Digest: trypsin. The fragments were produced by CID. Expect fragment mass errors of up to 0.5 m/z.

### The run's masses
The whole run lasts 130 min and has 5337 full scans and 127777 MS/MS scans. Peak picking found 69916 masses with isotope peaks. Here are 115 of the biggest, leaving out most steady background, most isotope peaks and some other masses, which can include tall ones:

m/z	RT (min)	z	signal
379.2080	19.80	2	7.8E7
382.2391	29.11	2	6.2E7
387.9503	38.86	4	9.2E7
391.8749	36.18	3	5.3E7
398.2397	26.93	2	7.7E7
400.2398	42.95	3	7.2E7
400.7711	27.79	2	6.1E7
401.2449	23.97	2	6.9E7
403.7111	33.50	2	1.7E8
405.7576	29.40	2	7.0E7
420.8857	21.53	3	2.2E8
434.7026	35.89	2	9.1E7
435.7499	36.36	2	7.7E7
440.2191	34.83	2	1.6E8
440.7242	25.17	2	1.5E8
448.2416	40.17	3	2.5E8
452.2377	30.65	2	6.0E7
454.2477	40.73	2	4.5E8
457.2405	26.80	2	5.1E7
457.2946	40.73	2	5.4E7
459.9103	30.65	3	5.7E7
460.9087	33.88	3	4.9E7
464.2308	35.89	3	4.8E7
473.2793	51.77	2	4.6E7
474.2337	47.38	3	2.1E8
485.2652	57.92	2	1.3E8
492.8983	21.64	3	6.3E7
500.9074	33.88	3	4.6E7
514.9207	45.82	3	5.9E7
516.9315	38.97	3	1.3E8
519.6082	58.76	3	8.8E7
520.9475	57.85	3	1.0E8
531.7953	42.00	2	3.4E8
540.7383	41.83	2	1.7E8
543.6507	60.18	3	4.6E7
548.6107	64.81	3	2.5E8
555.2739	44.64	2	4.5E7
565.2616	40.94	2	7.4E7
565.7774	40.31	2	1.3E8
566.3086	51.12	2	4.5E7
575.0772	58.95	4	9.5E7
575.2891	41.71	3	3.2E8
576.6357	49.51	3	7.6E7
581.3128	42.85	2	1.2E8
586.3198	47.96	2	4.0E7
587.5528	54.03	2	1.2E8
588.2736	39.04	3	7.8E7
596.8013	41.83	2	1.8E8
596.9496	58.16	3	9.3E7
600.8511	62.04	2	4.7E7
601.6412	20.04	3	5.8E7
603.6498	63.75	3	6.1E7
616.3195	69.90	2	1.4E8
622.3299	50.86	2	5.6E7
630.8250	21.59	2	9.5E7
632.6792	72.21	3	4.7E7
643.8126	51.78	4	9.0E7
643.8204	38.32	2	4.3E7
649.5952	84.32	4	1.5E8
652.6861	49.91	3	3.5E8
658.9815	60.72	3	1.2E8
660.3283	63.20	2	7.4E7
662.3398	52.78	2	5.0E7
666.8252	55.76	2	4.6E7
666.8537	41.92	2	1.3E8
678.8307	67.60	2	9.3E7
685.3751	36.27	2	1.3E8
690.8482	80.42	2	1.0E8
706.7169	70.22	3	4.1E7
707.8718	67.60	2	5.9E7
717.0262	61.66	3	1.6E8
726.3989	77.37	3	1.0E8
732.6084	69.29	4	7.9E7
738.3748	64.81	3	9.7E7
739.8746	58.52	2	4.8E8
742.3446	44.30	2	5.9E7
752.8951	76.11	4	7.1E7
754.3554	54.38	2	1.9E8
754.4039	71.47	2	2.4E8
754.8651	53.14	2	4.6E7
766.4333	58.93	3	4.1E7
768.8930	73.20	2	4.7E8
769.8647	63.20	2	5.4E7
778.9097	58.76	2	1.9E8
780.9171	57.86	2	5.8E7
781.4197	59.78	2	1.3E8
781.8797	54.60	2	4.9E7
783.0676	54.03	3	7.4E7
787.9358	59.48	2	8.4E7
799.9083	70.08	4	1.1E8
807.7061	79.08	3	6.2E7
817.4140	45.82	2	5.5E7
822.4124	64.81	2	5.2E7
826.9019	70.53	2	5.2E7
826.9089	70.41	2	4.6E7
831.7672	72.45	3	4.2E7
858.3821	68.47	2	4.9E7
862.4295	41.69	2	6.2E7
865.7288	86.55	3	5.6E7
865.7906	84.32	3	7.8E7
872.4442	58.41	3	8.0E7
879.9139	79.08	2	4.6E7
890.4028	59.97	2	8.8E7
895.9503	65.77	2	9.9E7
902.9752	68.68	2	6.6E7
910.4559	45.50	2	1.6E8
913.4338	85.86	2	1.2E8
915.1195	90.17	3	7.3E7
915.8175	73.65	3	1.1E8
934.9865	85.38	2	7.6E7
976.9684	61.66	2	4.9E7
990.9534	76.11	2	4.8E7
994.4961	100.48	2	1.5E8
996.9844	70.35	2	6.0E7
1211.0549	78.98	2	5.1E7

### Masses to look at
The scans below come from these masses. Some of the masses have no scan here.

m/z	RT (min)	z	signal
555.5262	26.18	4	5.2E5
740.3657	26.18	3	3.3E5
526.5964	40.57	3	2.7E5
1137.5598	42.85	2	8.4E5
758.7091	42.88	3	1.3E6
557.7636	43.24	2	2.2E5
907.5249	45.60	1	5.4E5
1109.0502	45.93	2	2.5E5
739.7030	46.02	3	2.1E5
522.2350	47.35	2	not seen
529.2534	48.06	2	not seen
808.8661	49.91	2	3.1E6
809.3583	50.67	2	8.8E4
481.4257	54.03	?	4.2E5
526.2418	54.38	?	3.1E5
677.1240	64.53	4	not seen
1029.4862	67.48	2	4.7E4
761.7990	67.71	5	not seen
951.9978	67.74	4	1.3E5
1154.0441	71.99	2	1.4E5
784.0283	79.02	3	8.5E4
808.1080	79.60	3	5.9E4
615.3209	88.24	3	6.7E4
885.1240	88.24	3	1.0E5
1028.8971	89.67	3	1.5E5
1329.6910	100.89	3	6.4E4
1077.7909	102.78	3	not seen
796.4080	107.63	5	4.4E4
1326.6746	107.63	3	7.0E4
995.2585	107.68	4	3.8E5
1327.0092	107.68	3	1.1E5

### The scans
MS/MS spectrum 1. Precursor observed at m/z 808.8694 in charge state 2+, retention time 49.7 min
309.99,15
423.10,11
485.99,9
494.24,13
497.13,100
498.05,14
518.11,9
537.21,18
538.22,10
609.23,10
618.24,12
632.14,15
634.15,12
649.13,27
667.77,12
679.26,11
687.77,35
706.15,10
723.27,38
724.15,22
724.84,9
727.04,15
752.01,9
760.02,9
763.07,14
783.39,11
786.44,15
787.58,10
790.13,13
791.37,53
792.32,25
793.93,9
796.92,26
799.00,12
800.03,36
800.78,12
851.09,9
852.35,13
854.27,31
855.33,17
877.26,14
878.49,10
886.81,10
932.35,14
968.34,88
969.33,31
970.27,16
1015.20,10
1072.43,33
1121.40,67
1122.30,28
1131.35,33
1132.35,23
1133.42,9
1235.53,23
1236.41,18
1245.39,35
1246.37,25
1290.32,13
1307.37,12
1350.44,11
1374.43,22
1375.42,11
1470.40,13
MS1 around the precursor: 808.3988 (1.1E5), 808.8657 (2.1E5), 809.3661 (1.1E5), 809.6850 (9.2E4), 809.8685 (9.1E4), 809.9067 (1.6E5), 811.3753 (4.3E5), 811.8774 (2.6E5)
Plausible peptides:
  LEENYNMNDALYK, probability 99%
Peak identities:
968.34,y8
723.27,y6
800.03,precursor-H2O(2+)
687.77,y11(2+)
1245.39,y10
1131.35,y9
969.33,y8 iso1
854.27,y7
649.13,b5
1246.37,y10 iso1
1132.35,y9 iso1
724.15,y6 iso1
1374.43,y11
855.33,y7 iso1
309.99,y2
632.14,b5-NH3
877.26,b7-NH3
763.07,b6
1290.32,b11-NH3
494.24,y4
1470.40,b12
1307.37,b11
423.10,y3
1375.42,y11 iso1
609.23,y5
485.99,b4

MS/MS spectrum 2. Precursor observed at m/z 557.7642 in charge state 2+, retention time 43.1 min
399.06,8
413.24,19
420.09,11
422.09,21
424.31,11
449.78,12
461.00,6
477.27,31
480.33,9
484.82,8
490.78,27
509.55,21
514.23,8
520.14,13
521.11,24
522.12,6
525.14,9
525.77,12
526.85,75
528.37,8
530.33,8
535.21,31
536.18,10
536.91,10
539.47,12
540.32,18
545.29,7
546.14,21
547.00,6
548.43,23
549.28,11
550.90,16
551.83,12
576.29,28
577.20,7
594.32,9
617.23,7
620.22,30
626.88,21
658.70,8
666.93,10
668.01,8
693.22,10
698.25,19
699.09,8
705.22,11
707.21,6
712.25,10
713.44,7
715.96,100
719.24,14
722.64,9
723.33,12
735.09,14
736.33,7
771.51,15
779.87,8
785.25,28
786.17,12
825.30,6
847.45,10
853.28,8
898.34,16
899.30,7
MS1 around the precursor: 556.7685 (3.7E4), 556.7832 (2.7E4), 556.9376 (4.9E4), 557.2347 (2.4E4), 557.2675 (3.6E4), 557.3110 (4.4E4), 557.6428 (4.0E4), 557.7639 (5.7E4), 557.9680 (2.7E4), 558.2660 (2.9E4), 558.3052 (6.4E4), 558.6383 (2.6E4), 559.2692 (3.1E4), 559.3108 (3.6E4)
Plausible peptides:
  TDLSYLC[+57.0215]SR, probability 90%
Peak identities:
535.21,y4
785.25,y6
422.09,y3
698.25,y5
898.34,y7
786.17,y6 iso1
449.78,y7(2+)
693.22,b6
536.18,y4 iso1
853.28,b7
699.09,y5 iso1
399.06,b4-H2O
899.30,y7 iso1
825.30,a7

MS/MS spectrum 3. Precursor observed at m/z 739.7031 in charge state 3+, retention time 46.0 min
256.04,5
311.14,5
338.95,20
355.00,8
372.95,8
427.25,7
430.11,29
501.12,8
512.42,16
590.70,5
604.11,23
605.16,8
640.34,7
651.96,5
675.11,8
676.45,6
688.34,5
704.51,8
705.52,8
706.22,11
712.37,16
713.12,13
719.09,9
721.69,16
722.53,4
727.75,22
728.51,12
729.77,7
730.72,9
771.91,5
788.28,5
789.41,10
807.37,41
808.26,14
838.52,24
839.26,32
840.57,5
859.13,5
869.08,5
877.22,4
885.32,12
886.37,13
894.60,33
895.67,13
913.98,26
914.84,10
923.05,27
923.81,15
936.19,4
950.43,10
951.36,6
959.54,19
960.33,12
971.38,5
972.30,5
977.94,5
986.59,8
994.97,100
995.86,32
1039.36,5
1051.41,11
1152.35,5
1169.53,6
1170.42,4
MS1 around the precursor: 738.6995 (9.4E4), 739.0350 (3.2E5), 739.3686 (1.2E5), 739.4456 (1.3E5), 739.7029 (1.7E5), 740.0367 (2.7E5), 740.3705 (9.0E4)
Plausible peptides:
  VSSVPSNSNVVVGTTNACAPSAR, probability 90%
Peak identities:
807.37,b17(2+)
894.60,b19(2+)
430.11,y4
923.05,y19(2+)
913.98,y19-H2O(2+)
604.11,y6
789.41,y8
730.72,y15(2+)
501.12,y5
675.11,y7
605.16,y6 iso1
986.59,b21(2+)
1169.53,b12
859.13,b18(2+)
771.91,b16(2+)
256.04,b3-H2O
971.38,b10
1170.42,b12 iso1

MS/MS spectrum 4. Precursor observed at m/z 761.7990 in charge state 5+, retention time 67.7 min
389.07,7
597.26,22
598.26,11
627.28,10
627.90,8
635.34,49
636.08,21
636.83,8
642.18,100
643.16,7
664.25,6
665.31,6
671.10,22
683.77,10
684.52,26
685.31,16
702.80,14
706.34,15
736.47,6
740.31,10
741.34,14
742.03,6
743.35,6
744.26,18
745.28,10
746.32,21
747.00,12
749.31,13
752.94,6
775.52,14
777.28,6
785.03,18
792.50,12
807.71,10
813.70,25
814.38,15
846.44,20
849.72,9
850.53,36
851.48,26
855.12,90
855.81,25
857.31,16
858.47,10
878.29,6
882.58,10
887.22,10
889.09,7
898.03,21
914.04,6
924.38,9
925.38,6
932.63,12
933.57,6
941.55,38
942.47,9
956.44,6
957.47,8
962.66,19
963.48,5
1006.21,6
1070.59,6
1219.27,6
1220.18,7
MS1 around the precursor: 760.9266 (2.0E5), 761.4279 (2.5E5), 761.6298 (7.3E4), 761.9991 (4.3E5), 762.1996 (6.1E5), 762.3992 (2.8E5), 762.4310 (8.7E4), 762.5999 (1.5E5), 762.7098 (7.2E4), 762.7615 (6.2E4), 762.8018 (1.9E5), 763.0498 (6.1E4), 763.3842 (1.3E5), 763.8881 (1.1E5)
Plausible peptides:
  LFQPSRPSLNLLDSPESPQDSQVPSVHVEVHLPR, probability 90%
Peak identities:
642.18,y17(3+)
635.34,y11(2+)
941.55,b17(2+)
898.03,b16(2+)
962.66,y17(2+)
785.03,b14(2+)
741.34,b13(2+)
775.52,y21(3+)
932.63,b17-H2O(2+)
792.50,y14(2+)
627.28,b11(2+)
389.07,b3
1220.18,y22(2+)
1219.27,b22(2+)
914.04,y16(2+)
1070.59,y19(2+)
1006.21,y18(2+)

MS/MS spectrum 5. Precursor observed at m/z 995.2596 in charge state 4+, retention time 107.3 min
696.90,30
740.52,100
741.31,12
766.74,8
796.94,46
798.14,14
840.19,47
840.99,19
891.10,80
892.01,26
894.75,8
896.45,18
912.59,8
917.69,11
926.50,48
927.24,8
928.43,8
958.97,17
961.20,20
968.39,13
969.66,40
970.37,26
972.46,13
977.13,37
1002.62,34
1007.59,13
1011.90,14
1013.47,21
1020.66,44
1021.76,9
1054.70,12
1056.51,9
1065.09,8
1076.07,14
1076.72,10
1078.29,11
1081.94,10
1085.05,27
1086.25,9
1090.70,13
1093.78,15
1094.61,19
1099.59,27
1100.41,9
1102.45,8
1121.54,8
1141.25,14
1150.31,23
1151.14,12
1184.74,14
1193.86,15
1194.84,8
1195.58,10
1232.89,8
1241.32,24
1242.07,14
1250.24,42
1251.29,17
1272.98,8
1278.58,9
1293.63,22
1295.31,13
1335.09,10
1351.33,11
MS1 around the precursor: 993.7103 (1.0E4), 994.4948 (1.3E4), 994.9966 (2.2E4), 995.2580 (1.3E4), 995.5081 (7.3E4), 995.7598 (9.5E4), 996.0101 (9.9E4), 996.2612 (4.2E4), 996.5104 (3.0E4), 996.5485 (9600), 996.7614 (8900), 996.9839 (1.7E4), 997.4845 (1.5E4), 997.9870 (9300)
Plausible peptides:
  LFDQFFGEHLLESDLFSTATSLSPFYLRPPSFLR, probability 90%
Peak identities:
740.52,y12(2+)
891.10,y15(2+)
926.50,y16(2+)
840.19,b14(2+)
796.94,y13(2+)
1020.66,y18(2+)
1250.24,b22(2+)
977.13,y17(2+)
696.90,y11(2+)
1099.59,b19(2+)
1150.31,b20(2+)
1293.63,b23(2+)
1013.47,b17(2+)
896.45,b15(2+)
1193.86,b21(2+)
1121.54,b9

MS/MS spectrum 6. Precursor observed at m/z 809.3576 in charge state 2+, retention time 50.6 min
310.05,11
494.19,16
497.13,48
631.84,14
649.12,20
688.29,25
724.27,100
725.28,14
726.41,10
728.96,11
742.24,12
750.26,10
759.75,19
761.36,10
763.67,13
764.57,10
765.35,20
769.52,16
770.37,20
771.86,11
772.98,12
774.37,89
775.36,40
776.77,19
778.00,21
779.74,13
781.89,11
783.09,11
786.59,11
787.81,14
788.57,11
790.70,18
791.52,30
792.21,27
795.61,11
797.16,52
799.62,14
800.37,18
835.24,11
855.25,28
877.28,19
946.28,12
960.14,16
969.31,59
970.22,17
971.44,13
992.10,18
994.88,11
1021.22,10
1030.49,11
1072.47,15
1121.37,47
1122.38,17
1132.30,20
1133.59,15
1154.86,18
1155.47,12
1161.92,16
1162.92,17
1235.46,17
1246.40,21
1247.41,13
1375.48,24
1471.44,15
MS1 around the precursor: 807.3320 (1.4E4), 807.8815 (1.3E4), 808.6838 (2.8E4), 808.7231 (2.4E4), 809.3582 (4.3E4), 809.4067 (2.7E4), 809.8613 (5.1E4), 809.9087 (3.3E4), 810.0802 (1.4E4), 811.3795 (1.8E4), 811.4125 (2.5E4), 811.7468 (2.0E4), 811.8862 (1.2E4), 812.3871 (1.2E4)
Against scan 1, this peptide measures about 0.98 Da heavier. Recurring here: that scan's b5, y2 and y4.
Plausible peptides:
  LEENYNMN[+0.9840]DALYK, probability 95%
Peak identities:
724.27,y6
969.31,y8
855.25,y7
688.29,y11(2+)
1375.48,y11
1246.40,y10
649.12,b5
1132.30,y9
877.28,b7-NH3
800.37,precursor-H2O(2+)
970.22,y8 iso1
494.19,y4
1471.44,b12
725.28,y6 iso1
1247.41,y10 iso1
310.05,y2

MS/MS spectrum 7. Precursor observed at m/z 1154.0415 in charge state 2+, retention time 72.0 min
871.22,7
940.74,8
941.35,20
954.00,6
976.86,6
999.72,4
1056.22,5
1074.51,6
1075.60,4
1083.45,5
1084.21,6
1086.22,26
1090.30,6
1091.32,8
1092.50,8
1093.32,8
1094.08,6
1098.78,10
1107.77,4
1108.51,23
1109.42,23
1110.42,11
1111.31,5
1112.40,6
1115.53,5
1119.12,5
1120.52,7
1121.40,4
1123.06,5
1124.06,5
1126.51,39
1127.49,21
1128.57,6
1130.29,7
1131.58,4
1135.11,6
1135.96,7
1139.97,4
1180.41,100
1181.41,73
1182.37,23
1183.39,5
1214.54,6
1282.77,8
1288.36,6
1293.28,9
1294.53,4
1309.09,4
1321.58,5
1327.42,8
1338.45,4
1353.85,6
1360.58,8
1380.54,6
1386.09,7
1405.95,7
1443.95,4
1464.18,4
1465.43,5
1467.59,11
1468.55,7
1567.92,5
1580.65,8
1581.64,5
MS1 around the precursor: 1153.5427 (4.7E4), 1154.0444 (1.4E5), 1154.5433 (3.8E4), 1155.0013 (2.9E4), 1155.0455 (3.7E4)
Plausible peptides:
  LDGNPLTQSSLPPDMYEC[+57.0215]LR via the M+1 peak, probability 85%
Peak identities:
1180.41,y9
1181.41,y9 iso1
1126.51,b11
1109.42,b11-NH3
1108.51,b11-H2O
1127.49,b11 iso1
1110.42,b11-NH3 iso1
1467.59,y12
871.22,y6
1468.55,y12 iso1
1380.54,y11
1083.45,y8

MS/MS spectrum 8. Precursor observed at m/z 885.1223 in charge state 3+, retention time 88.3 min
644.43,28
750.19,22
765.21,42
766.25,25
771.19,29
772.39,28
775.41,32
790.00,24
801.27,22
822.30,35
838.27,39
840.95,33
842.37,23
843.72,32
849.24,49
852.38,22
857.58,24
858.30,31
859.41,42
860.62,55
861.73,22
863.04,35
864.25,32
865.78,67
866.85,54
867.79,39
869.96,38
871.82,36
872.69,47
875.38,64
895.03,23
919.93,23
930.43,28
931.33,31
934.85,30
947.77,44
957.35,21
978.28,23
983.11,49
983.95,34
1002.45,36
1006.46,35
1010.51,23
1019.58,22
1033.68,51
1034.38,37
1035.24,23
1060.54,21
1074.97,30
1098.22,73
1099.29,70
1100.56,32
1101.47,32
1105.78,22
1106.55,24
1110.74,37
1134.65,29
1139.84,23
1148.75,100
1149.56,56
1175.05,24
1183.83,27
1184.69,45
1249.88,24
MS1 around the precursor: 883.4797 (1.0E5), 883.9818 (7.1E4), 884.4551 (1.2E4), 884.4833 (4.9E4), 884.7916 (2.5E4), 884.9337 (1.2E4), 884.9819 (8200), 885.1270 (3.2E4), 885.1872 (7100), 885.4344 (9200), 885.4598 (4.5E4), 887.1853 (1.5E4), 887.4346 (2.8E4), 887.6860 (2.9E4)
Plausible peptides:
  VGEATETALTTLVEKMNVFNTEVR via the M+1 peak, probability 90%
Peak identities:
1148.75,y20(2+)
1098.22,y19(2+)
1033.68,y18(2+)
983.11,y17(2+)
947.77,y16(2+)
765.21,y6
838.27,b16(2+)
1074.97,b20(2+)
766.25,y6 iso1
790.00,y13(2+) or y21(3+)
978.28,y8
895.03,b17(2+)

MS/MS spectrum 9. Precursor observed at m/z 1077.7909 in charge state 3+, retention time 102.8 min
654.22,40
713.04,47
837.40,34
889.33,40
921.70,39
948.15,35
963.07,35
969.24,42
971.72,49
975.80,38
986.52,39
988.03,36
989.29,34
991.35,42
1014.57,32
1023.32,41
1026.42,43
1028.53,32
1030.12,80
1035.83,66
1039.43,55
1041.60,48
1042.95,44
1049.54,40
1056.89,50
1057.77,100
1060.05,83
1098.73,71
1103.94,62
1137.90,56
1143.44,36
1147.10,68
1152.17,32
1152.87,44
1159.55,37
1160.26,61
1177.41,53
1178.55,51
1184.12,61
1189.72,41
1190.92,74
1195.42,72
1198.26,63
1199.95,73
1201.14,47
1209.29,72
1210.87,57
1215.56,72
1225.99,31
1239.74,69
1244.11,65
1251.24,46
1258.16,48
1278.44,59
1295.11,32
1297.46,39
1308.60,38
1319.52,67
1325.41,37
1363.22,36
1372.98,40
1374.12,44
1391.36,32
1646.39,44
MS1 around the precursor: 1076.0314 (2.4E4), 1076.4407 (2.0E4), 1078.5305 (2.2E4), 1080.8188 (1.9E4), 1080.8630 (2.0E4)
Plausible peptides: no peptide assigned

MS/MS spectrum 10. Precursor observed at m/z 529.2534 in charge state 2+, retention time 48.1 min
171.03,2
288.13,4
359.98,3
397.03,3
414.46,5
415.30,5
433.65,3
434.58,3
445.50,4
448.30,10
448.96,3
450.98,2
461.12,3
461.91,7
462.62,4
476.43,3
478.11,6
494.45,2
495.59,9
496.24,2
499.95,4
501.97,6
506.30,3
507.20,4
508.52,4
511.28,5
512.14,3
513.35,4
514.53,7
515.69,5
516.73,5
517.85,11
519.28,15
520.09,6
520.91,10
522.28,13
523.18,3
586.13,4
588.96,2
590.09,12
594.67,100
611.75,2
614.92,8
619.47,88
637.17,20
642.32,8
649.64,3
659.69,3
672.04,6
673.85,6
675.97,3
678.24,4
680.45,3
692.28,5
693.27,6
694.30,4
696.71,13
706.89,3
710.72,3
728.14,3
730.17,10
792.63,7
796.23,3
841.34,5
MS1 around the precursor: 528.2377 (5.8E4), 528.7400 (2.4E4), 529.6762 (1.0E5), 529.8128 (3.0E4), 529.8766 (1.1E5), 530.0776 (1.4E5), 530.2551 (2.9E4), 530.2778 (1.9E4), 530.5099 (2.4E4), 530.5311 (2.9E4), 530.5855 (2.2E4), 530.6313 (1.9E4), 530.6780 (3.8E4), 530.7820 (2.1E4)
Relative to scan 2, the neutral mass is about 57.02 Da lighter. The peaks in common include scan 2's b6. Shifted by that mass: scan 2's b7 to 796.23, y7 to 841.34.
Plausible peptides:
  TDLSYLCSR, probability 65%
Peak identities:
693.27,b6
841.34,y7
796.23,b7

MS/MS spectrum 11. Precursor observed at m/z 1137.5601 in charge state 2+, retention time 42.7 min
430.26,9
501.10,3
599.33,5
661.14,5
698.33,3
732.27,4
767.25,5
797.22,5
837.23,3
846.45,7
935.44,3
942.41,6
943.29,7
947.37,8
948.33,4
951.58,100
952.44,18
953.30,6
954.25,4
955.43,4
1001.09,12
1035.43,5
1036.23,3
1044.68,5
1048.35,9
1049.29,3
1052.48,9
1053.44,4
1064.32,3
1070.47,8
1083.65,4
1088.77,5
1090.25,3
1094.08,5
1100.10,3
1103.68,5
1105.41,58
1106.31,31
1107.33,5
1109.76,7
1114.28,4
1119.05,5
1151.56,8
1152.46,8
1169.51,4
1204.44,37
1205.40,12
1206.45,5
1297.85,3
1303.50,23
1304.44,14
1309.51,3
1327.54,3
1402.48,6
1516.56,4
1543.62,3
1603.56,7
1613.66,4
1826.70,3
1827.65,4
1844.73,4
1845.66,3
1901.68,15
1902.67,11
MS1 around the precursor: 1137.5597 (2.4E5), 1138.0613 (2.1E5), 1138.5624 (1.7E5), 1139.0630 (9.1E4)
Relative to scan 3, this peptide measures about 57.02 Da heavier. The peaks in common include that scan's b12, y4 and y5. Moved by the same mass, divided by the ion's charge: that scan's y6 to 661.14, y7 to 732.27, y8 to 846.45, y19(2+) to 951.58.
Plausible peptides:
  VSSVPSNSNVVVGTTNAC[+57.0215]APSAR, probability 99%
Peak identities:
951.58,y19(2+)
1105.41,y11
1204.44,y12
1106.31,y11 iso1
1303.50,y13
1901.68,y19
1304.44,y13 iso1
1001.09,y20(2+)
1205.40,y12 iso1
1902.67,y19 iso1
1048.35,y10
1052.48,b11-H2O
430.26,y4
947.37,y9
1151.56,b12-H2O
1070.47,b11
943.29,a10
846.45,y8
1603.56,y16
1402.48,y14
1044.68,y21(2+)
661.14,y6
1516.56,y15
1613.66,b17
1169.51,b12
1844.73,b19
732.27,y7
948.33,y9 iso1
1826.70,b19-H2O
1049.29,y10 iso1
1845.66,b19 iso1
1327.54,b14
501.10,y5
1309.51,b14-H2O

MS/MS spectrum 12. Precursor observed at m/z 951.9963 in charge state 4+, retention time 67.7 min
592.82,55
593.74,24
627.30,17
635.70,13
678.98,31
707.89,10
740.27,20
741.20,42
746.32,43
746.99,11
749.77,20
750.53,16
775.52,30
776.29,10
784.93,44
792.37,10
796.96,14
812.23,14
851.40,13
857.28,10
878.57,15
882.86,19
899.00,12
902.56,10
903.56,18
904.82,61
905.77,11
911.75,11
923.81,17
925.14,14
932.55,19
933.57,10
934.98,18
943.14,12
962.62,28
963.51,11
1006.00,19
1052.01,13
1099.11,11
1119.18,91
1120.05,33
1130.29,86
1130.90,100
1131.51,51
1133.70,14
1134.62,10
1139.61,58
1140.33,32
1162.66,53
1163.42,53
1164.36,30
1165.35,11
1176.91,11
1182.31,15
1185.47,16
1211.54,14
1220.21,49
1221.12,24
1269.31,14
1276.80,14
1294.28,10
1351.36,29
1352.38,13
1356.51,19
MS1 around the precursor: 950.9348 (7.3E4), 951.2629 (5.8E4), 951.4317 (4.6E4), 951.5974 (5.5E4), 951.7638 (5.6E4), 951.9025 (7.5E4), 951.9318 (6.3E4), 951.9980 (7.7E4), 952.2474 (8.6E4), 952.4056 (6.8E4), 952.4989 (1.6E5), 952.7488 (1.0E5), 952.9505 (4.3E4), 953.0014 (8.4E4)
Same neutral mass as scan 4, in a different charge state and at about the same time. The peaks in common include that scan's b14(2+), y17(2+), y18(2+), y21(3+) and y22(2+).
Plausible peptides:
  LFQPSRPSLNLLDSPESPQDSQVPSVHVEVHLPR, probability 90%
Peak identities:
1119.18,y20(2+)
1139.61,y31(3+)
1162.66,y21(2+)
1220.21,y22(2+)
784.93,b14(2+)
775.52,y21(3+)
962.62,y17(2+)
1006.00,y18(2+)
1276.80,y23(2+)

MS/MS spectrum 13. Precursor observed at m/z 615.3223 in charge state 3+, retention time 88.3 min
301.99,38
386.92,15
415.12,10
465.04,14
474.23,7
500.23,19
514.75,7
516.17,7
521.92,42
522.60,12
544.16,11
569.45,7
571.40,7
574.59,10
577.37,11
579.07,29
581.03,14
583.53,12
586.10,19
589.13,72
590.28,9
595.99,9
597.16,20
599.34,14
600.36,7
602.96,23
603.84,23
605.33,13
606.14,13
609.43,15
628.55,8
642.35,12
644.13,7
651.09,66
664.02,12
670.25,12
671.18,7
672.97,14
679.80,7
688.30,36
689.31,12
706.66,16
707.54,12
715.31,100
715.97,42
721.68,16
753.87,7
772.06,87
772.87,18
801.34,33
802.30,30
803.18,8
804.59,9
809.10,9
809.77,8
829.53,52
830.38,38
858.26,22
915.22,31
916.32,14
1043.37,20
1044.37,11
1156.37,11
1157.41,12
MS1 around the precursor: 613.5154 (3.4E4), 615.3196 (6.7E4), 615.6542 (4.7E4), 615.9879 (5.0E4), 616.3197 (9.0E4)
Plausible peptides:
  GDEGTQQLLTLQSQVAR, probability 90%
Peak identities:
772.06,y14(2+)
521.92,b10(2+)
301.99,b3
688.30,y6
801.34,y7
1043.37,b10
609.43,precursor-H2O(3+)
689.31,y6 iso1
670.25,y6-H2O
1044.37,b10 iso1
1156.37,b11
415.12,b8(2+)

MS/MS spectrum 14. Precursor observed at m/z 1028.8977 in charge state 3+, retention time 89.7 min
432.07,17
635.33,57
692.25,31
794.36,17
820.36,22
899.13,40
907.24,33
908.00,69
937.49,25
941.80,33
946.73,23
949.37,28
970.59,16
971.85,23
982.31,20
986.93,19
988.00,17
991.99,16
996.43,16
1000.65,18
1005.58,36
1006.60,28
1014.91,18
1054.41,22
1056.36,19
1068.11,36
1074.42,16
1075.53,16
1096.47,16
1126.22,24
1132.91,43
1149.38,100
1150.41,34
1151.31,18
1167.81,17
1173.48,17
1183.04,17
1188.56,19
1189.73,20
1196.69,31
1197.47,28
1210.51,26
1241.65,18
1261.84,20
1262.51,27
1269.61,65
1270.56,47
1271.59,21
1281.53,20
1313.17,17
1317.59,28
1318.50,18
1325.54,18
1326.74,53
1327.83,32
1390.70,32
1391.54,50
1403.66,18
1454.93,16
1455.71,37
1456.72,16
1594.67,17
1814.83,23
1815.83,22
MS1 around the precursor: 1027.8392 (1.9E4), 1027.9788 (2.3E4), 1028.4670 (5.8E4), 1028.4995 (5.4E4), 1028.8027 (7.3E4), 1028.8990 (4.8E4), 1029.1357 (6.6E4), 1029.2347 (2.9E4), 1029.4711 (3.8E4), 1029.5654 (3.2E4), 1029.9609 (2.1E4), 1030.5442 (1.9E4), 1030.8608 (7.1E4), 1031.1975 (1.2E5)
Plausible peptides: no confident match

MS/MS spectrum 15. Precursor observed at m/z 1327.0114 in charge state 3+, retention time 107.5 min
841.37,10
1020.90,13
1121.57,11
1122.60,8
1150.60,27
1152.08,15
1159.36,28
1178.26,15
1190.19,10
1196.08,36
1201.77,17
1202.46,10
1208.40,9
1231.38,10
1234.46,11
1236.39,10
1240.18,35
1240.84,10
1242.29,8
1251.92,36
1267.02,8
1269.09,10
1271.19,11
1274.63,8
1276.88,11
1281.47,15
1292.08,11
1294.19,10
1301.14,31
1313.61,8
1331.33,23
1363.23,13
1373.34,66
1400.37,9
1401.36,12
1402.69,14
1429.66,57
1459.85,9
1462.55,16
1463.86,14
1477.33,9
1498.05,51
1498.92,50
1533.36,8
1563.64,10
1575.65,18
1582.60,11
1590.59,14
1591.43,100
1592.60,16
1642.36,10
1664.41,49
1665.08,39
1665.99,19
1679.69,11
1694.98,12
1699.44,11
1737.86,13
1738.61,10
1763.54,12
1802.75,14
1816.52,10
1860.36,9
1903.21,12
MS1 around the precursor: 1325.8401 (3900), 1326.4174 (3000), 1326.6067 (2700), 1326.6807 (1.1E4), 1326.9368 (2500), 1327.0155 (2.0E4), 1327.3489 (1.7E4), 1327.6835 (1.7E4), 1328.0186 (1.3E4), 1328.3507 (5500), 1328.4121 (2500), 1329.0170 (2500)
Plausible peptides:
  LFDQFFGEHLLESDLFSTATSLSPFYLRPPSFLR via the M+1 peak, probability 80%
Peak identities:
1429.66,y25(2+)
1498.05,y26(2+)
1664.41,y29(2+)
1251.92,y22(2+)
1240.18,y32(3+)
1201.77,y31(3+)
1737.86,y30(2+)
1020.90,y18(2+)
1763.54,b31-H2O(2+)
1234.46,b10
1121.57,b9
1563.64,b13
1208.40,y21(2+)
1122.60,b9 iso1

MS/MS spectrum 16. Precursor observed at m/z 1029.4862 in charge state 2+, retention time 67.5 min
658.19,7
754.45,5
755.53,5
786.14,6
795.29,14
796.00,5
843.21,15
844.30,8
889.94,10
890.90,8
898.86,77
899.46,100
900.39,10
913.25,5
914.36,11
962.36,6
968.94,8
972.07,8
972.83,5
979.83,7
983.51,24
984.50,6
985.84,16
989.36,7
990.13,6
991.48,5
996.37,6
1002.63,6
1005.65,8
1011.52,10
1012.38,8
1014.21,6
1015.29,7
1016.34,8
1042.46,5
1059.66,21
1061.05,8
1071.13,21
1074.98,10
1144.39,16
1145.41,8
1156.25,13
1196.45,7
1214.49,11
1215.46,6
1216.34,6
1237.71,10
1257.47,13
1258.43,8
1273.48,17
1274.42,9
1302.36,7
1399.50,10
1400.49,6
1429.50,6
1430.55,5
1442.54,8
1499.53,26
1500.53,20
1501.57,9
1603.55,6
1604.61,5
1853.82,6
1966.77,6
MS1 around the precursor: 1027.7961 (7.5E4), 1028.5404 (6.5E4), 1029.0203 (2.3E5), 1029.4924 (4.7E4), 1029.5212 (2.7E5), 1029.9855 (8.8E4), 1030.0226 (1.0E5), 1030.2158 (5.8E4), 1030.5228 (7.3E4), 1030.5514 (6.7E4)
Plausible peptides:
  VCAVNAAGVGPFSEPSDFYK, probability 85%
Peak identities:
1273.48,y11
843.21,y16(2+)
1399.50,b15
1274.42,y11 iso1
972.07,y8
658.19,a8
979.83,y19(2+)
1302.36,b14
1429.50,y13
1216.34,y10
1400.49,b15 iso1
1430.55,y13 iso1

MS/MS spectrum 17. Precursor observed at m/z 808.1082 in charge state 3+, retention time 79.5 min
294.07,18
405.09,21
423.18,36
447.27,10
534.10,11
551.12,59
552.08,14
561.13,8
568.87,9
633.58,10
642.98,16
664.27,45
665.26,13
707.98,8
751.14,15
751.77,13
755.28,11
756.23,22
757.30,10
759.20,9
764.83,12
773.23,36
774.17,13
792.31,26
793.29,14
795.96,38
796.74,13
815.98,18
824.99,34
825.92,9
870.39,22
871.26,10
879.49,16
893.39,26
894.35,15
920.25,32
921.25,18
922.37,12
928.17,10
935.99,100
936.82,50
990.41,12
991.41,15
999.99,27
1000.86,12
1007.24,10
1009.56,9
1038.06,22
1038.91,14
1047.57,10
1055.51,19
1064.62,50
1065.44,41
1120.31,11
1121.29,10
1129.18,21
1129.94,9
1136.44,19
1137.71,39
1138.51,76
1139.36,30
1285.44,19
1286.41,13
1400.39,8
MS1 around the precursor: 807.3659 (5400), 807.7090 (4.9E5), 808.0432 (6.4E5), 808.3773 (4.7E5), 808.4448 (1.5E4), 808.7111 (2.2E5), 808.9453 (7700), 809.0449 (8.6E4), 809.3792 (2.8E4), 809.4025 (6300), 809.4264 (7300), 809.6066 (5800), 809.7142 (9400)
Plausible peptides:
  GIQGMPGVPGVSGFPGLPGRPGFIK, probability 90%
Peak identities:
1138.51,y11
824.99,b18(2+)
920.25,y19(2+)
1139.36,y11 iso1
1285.44,y12
815.98,b18-H2O(2+)
642.98,b14(2+)
1286.41,y12 iso1
764.83,y15(2+)
561.13,y5

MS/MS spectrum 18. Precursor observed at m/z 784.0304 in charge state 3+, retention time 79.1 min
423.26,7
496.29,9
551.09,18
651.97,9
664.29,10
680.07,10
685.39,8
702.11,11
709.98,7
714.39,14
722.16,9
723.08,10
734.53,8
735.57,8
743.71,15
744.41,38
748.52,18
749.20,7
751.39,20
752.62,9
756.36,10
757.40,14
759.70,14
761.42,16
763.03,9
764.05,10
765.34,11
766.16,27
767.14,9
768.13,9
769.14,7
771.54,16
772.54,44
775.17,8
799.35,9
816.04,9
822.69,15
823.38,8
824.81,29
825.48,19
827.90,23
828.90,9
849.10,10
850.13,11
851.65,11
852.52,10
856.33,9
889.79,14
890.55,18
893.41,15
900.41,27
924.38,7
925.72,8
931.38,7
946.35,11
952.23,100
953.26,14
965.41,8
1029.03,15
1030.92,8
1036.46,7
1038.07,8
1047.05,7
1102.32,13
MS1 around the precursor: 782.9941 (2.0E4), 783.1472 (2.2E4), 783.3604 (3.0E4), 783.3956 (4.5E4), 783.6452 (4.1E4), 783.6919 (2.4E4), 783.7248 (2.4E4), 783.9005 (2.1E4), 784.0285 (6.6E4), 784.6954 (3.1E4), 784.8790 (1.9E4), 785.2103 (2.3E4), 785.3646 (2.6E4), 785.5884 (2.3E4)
Plausible peptides:
  GAEGSSNVFSMFDQTQIQEFK, probability 85%
Peak identities:
824.81,y13(2+)
900.41,b17(2+)
751.39,y12(2+)
551.09,y4
1029.03,b19(2+)
893.41,y7
664.29,y5
685.39,b8-NH3
931.38,y15(2+)
1047.05,y18(2+)
423.26,y3

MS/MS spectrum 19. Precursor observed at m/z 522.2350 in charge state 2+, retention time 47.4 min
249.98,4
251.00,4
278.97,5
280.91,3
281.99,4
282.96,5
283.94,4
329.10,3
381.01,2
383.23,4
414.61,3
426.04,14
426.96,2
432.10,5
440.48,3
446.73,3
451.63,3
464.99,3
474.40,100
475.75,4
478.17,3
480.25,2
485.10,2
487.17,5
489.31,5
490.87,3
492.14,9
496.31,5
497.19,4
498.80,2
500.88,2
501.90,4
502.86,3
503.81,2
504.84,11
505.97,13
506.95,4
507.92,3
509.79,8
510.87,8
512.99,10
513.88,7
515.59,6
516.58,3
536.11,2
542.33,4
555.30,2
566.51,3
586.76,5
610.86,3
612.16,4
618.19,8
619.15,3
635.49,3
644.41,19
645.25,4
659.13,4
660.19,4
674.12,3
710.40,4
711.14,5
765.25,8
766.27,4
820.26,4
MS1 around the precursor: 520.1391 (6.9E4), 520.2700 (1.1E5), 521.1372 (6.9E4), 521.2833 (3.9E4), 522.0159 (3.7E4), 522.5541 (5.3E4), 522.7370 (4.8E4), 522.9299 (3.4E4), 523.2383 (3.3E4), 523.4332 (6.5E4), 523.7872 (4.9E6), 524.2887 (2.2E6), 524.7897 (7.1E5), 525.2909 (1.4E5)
Plausible peptides:
  DYFVSCPGR, probability 95%
Peak identities:
426.04,b3
512.99,precursor-H2O(2+)
618.19,y6
765.25,y7
432.10,y4
278.97,b2
612.16,b5
766.27,y7 iso1
329.10,y3
619.15,y6 iso1
426.96,b3 iso1

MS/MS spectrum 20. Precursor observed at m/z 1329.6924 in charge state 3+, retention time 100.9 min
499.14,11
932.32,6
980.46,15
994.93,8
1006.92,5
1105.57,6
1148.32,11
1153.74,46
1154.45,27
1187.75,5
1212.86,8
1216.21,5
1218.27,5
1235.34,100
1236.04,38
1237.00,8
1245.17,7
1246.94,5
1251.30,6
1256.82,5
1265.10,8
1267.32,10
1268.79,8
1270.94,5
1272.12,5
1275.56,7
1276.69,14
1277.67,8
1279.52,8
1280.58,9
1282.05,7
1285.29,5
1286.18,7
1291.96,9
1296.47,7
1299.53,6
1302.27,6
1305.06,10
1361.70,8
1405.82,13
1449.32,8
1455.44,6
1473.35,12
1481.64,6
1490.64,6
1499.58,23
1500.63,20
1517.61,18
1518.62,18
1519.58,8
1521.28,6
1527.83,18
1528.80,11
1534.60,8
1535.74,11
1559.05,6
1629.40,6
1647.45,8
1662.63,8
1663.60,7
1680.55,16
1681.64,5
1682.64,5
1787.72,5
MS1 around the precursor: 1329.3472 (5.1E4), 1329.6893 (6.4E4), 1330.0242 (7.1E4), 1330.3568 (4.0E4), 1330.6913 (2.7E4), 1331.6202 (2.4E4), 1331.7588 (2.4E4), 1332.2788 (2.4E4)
Plausible peptides:
  SWQTAASTVSASNLIYPIFVTDVPDDVQPIASLPGVAR via the M+1 peak, probability 55%
Peak identities:
1235.34,y23(2+)
1153.74,y22(2+)
1499.58,b15-H2O
1517.61,b15
1518.62,b15 iso1
1527.83,y29(2+)
1680.55,b16
980.46,y10
499.14,y5
1291.96,y24(2+)
1534.60,y15
932.32,b9
1681.64,b16 iso1

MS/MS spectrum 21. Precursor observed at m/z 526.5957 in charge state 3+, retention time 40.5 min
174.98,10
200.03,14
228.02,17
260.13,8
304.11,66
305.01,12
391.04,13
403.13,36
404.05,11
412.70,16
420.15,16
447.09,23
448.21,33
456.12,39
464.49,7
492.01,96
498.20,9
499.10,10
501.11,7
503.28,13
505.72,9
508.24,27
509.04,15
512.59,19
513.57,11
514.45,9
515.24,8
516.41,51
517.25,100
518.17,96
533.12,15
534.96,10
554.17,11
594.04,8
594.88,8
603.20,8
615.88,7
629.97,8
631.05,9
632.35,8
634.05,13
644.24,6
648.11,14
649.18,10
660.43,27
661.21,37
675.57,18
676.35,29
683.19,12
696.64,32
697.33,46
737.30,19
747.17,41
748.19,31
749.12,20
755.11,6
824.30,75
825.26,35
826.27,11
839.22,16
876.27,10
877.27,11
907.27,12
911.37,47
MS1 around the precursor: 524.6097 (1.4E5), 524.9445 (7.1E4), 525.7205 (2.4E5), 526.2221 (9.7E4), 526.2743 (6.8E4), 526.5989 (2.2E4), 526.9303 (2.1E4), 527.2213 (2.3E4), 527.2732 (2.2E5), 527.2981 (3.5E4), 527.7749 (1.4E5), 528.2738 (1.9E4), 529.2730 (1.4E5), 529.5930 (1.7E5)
Plausible peptides:
  RELPAEQAEYCIR, probability 98%
Peak identities:
824.30,b7
825.26,b7 iso1
448.21,b8(2+)
412.70,b7(2+)
200.03,b3(2+)
391.04,y3
683.19,y5
554.17,y4
174.98,y1

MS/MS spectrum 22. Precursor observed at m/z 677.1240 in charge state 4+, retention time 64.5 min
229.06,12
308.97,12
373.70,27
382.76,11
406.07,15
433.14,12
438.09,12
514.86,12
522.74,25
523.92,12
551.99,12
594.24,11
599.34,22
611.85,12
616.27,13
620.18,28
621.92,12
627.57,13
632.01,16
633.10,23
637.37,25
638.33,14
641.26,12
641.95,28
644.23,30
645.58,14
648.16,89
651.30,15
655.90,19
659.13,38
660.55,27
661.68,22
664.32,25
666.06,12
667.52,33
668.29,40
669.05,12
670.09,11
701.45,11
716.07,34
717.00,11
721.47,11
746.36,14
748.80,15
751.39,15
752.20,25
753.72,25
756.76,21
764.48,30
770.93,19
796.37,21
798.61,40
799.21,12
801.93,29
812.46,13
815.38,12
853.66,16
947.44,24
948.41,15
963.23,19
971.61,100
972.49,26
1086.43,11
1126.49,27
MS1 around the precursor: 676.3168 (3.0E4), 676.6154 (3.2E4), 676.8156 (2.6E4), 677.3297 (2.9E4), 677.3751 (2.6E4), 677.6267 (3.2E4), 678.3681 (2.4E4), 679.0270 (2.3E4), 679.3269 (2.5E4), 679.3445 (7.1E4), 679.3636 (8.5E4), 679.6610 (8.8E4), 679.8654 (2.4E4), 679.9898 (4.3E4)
Plausible peptides:
  KLPVPASAPLETASFDLPIEQKEPK, probability 90%
Peak identities:
971.61,y17(2+)
648.16,y17(3+)
716.07,y12(2+)
764.48,b8
801.93,y14(2+)
751.39,y13(2+)
746.36,b8-H2O or b15-H2O(2+)
382.76,b8(2+)

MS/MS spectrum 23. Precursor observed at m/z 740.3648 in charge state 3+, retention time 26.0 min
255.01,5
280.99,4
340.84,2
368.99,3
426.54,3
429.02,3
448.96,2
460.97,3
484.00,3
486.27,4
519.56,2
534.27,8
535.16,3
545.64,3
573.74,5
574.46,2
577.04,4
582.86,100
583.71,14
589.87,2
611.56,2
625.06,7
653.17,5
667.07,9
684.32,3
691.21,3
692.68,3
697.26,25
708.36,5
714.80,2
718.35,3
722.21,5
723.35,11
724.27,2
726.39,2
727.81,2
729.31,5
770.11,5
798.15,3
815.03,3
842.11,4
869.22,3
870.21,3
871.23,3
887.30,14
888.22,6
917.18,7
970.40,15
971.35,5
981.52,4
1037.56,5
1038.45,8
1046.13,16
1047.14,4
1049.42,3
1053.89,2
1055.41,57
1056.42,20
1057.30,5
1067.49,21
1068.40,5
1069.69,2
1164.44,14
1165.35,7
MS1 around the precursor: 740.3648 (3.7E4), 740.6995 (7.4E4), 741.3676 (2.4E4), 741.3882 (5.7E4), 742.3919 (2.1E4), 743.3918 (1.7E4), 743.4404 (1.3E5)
Plausible peptides:
  KEENEVSAPAPPPEEPNKEK, probability 90%
Peak identities:
582.86,y10(2+)
1055.41,b10
1067.49,y9
1056.42,b10 iso1
1046.13,y19(2+)
970.40,y8
1164.44,y10
887.30,b8
667.07,y12(2+)
1038.45,b10-NH3
1165.35,y10 iso1
888.22,b8 iso1
1068.40,y9 iso1
729.31,b6
971.35,y8 iso1
981.52,y18(2+)
1049.42,y9-H2O
726.39,y6-H2O

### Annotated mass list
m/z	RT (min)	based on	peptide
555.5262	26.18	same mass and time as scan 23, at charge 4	KEENEVSAPAPPPEEPNKEK
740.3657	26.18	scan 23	KEENEVSAPAPPPEEPNKEK
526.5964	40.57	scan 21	RELPAEQAEYCIR
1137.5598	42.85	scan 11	VSSVPSNSNVVVGTTNAC[+57.0215]APSAR
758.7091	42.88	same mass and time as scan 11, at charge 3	VSSVPSNSNVVVGTTNAC[+57.0215]APSAR
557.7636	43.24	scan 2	TDLSYLC[+57.0215]SR
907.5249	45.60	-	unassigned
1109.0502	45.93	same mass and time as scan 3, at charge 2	VSSVPSNSNVVVGTTNACAPSAR
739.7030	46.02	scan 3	VSSVPSNSNVVVGTTNACAPSAR
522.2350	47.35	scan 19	DYFVSCPGR
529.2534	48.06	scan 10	TDLSYLCSR (uncertain)
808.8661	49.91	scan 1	LEENYNMNDALYK
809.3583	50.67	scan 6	LEENYNMN[+0.9840]DALYK
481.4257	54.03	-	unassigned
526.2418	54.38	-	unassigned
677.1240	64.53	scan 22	KLPVPASAPLETASFDLPIEQKEPK
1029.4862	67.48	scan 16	VCAVNAAGVGPFSEPSDFYK
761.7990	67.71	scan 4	LFQPSRPSLNLLDSPESPQDSQVPSVHVEVHLPR
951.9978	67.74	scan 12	LFQPSRPSLNLLDSPESPQDSQVPSVHVEVHLPR
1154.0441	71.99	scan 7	LDGNPLTQSSLPPDMYEC[+57.0215]LR via the M+1 peak
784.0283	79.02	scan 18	GAEGSSNVFSMFDQTQIQEFK
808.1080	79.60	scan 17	GIQGMPGVPGVSGFPGLPGRPGFIK
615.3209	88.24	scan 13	GDEGTQQLLTLQSQVAR
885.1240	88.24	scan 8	VGEATETALTTLVEKMNVFNTEVR via the M+1 peak
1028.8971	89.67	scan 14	unassigned
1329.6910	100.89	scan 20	SWQTAASTVSASNLIYPIFVTDVPDDVQPIASLPGVAR via the M+1 peak (uncertain)
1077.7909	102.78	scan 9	unassigned
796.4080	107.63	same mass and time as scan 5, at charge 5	LFDQFFGEHLLESDLFSTATSLSPFYLRPPSFLR
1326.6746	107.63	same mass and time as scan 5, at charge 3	LFDQFFGEHLLESDLFSTATSLSPFYLRPPSFLR
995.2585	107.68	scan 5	LFDQFFGEHLLESDLFSTATSLSPFYLRPPSFLR
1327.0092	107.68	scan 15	LFDQFFGEHLLESDLFSTATSLSPFYLRPPSFLR via the M+1 peak (uncertain)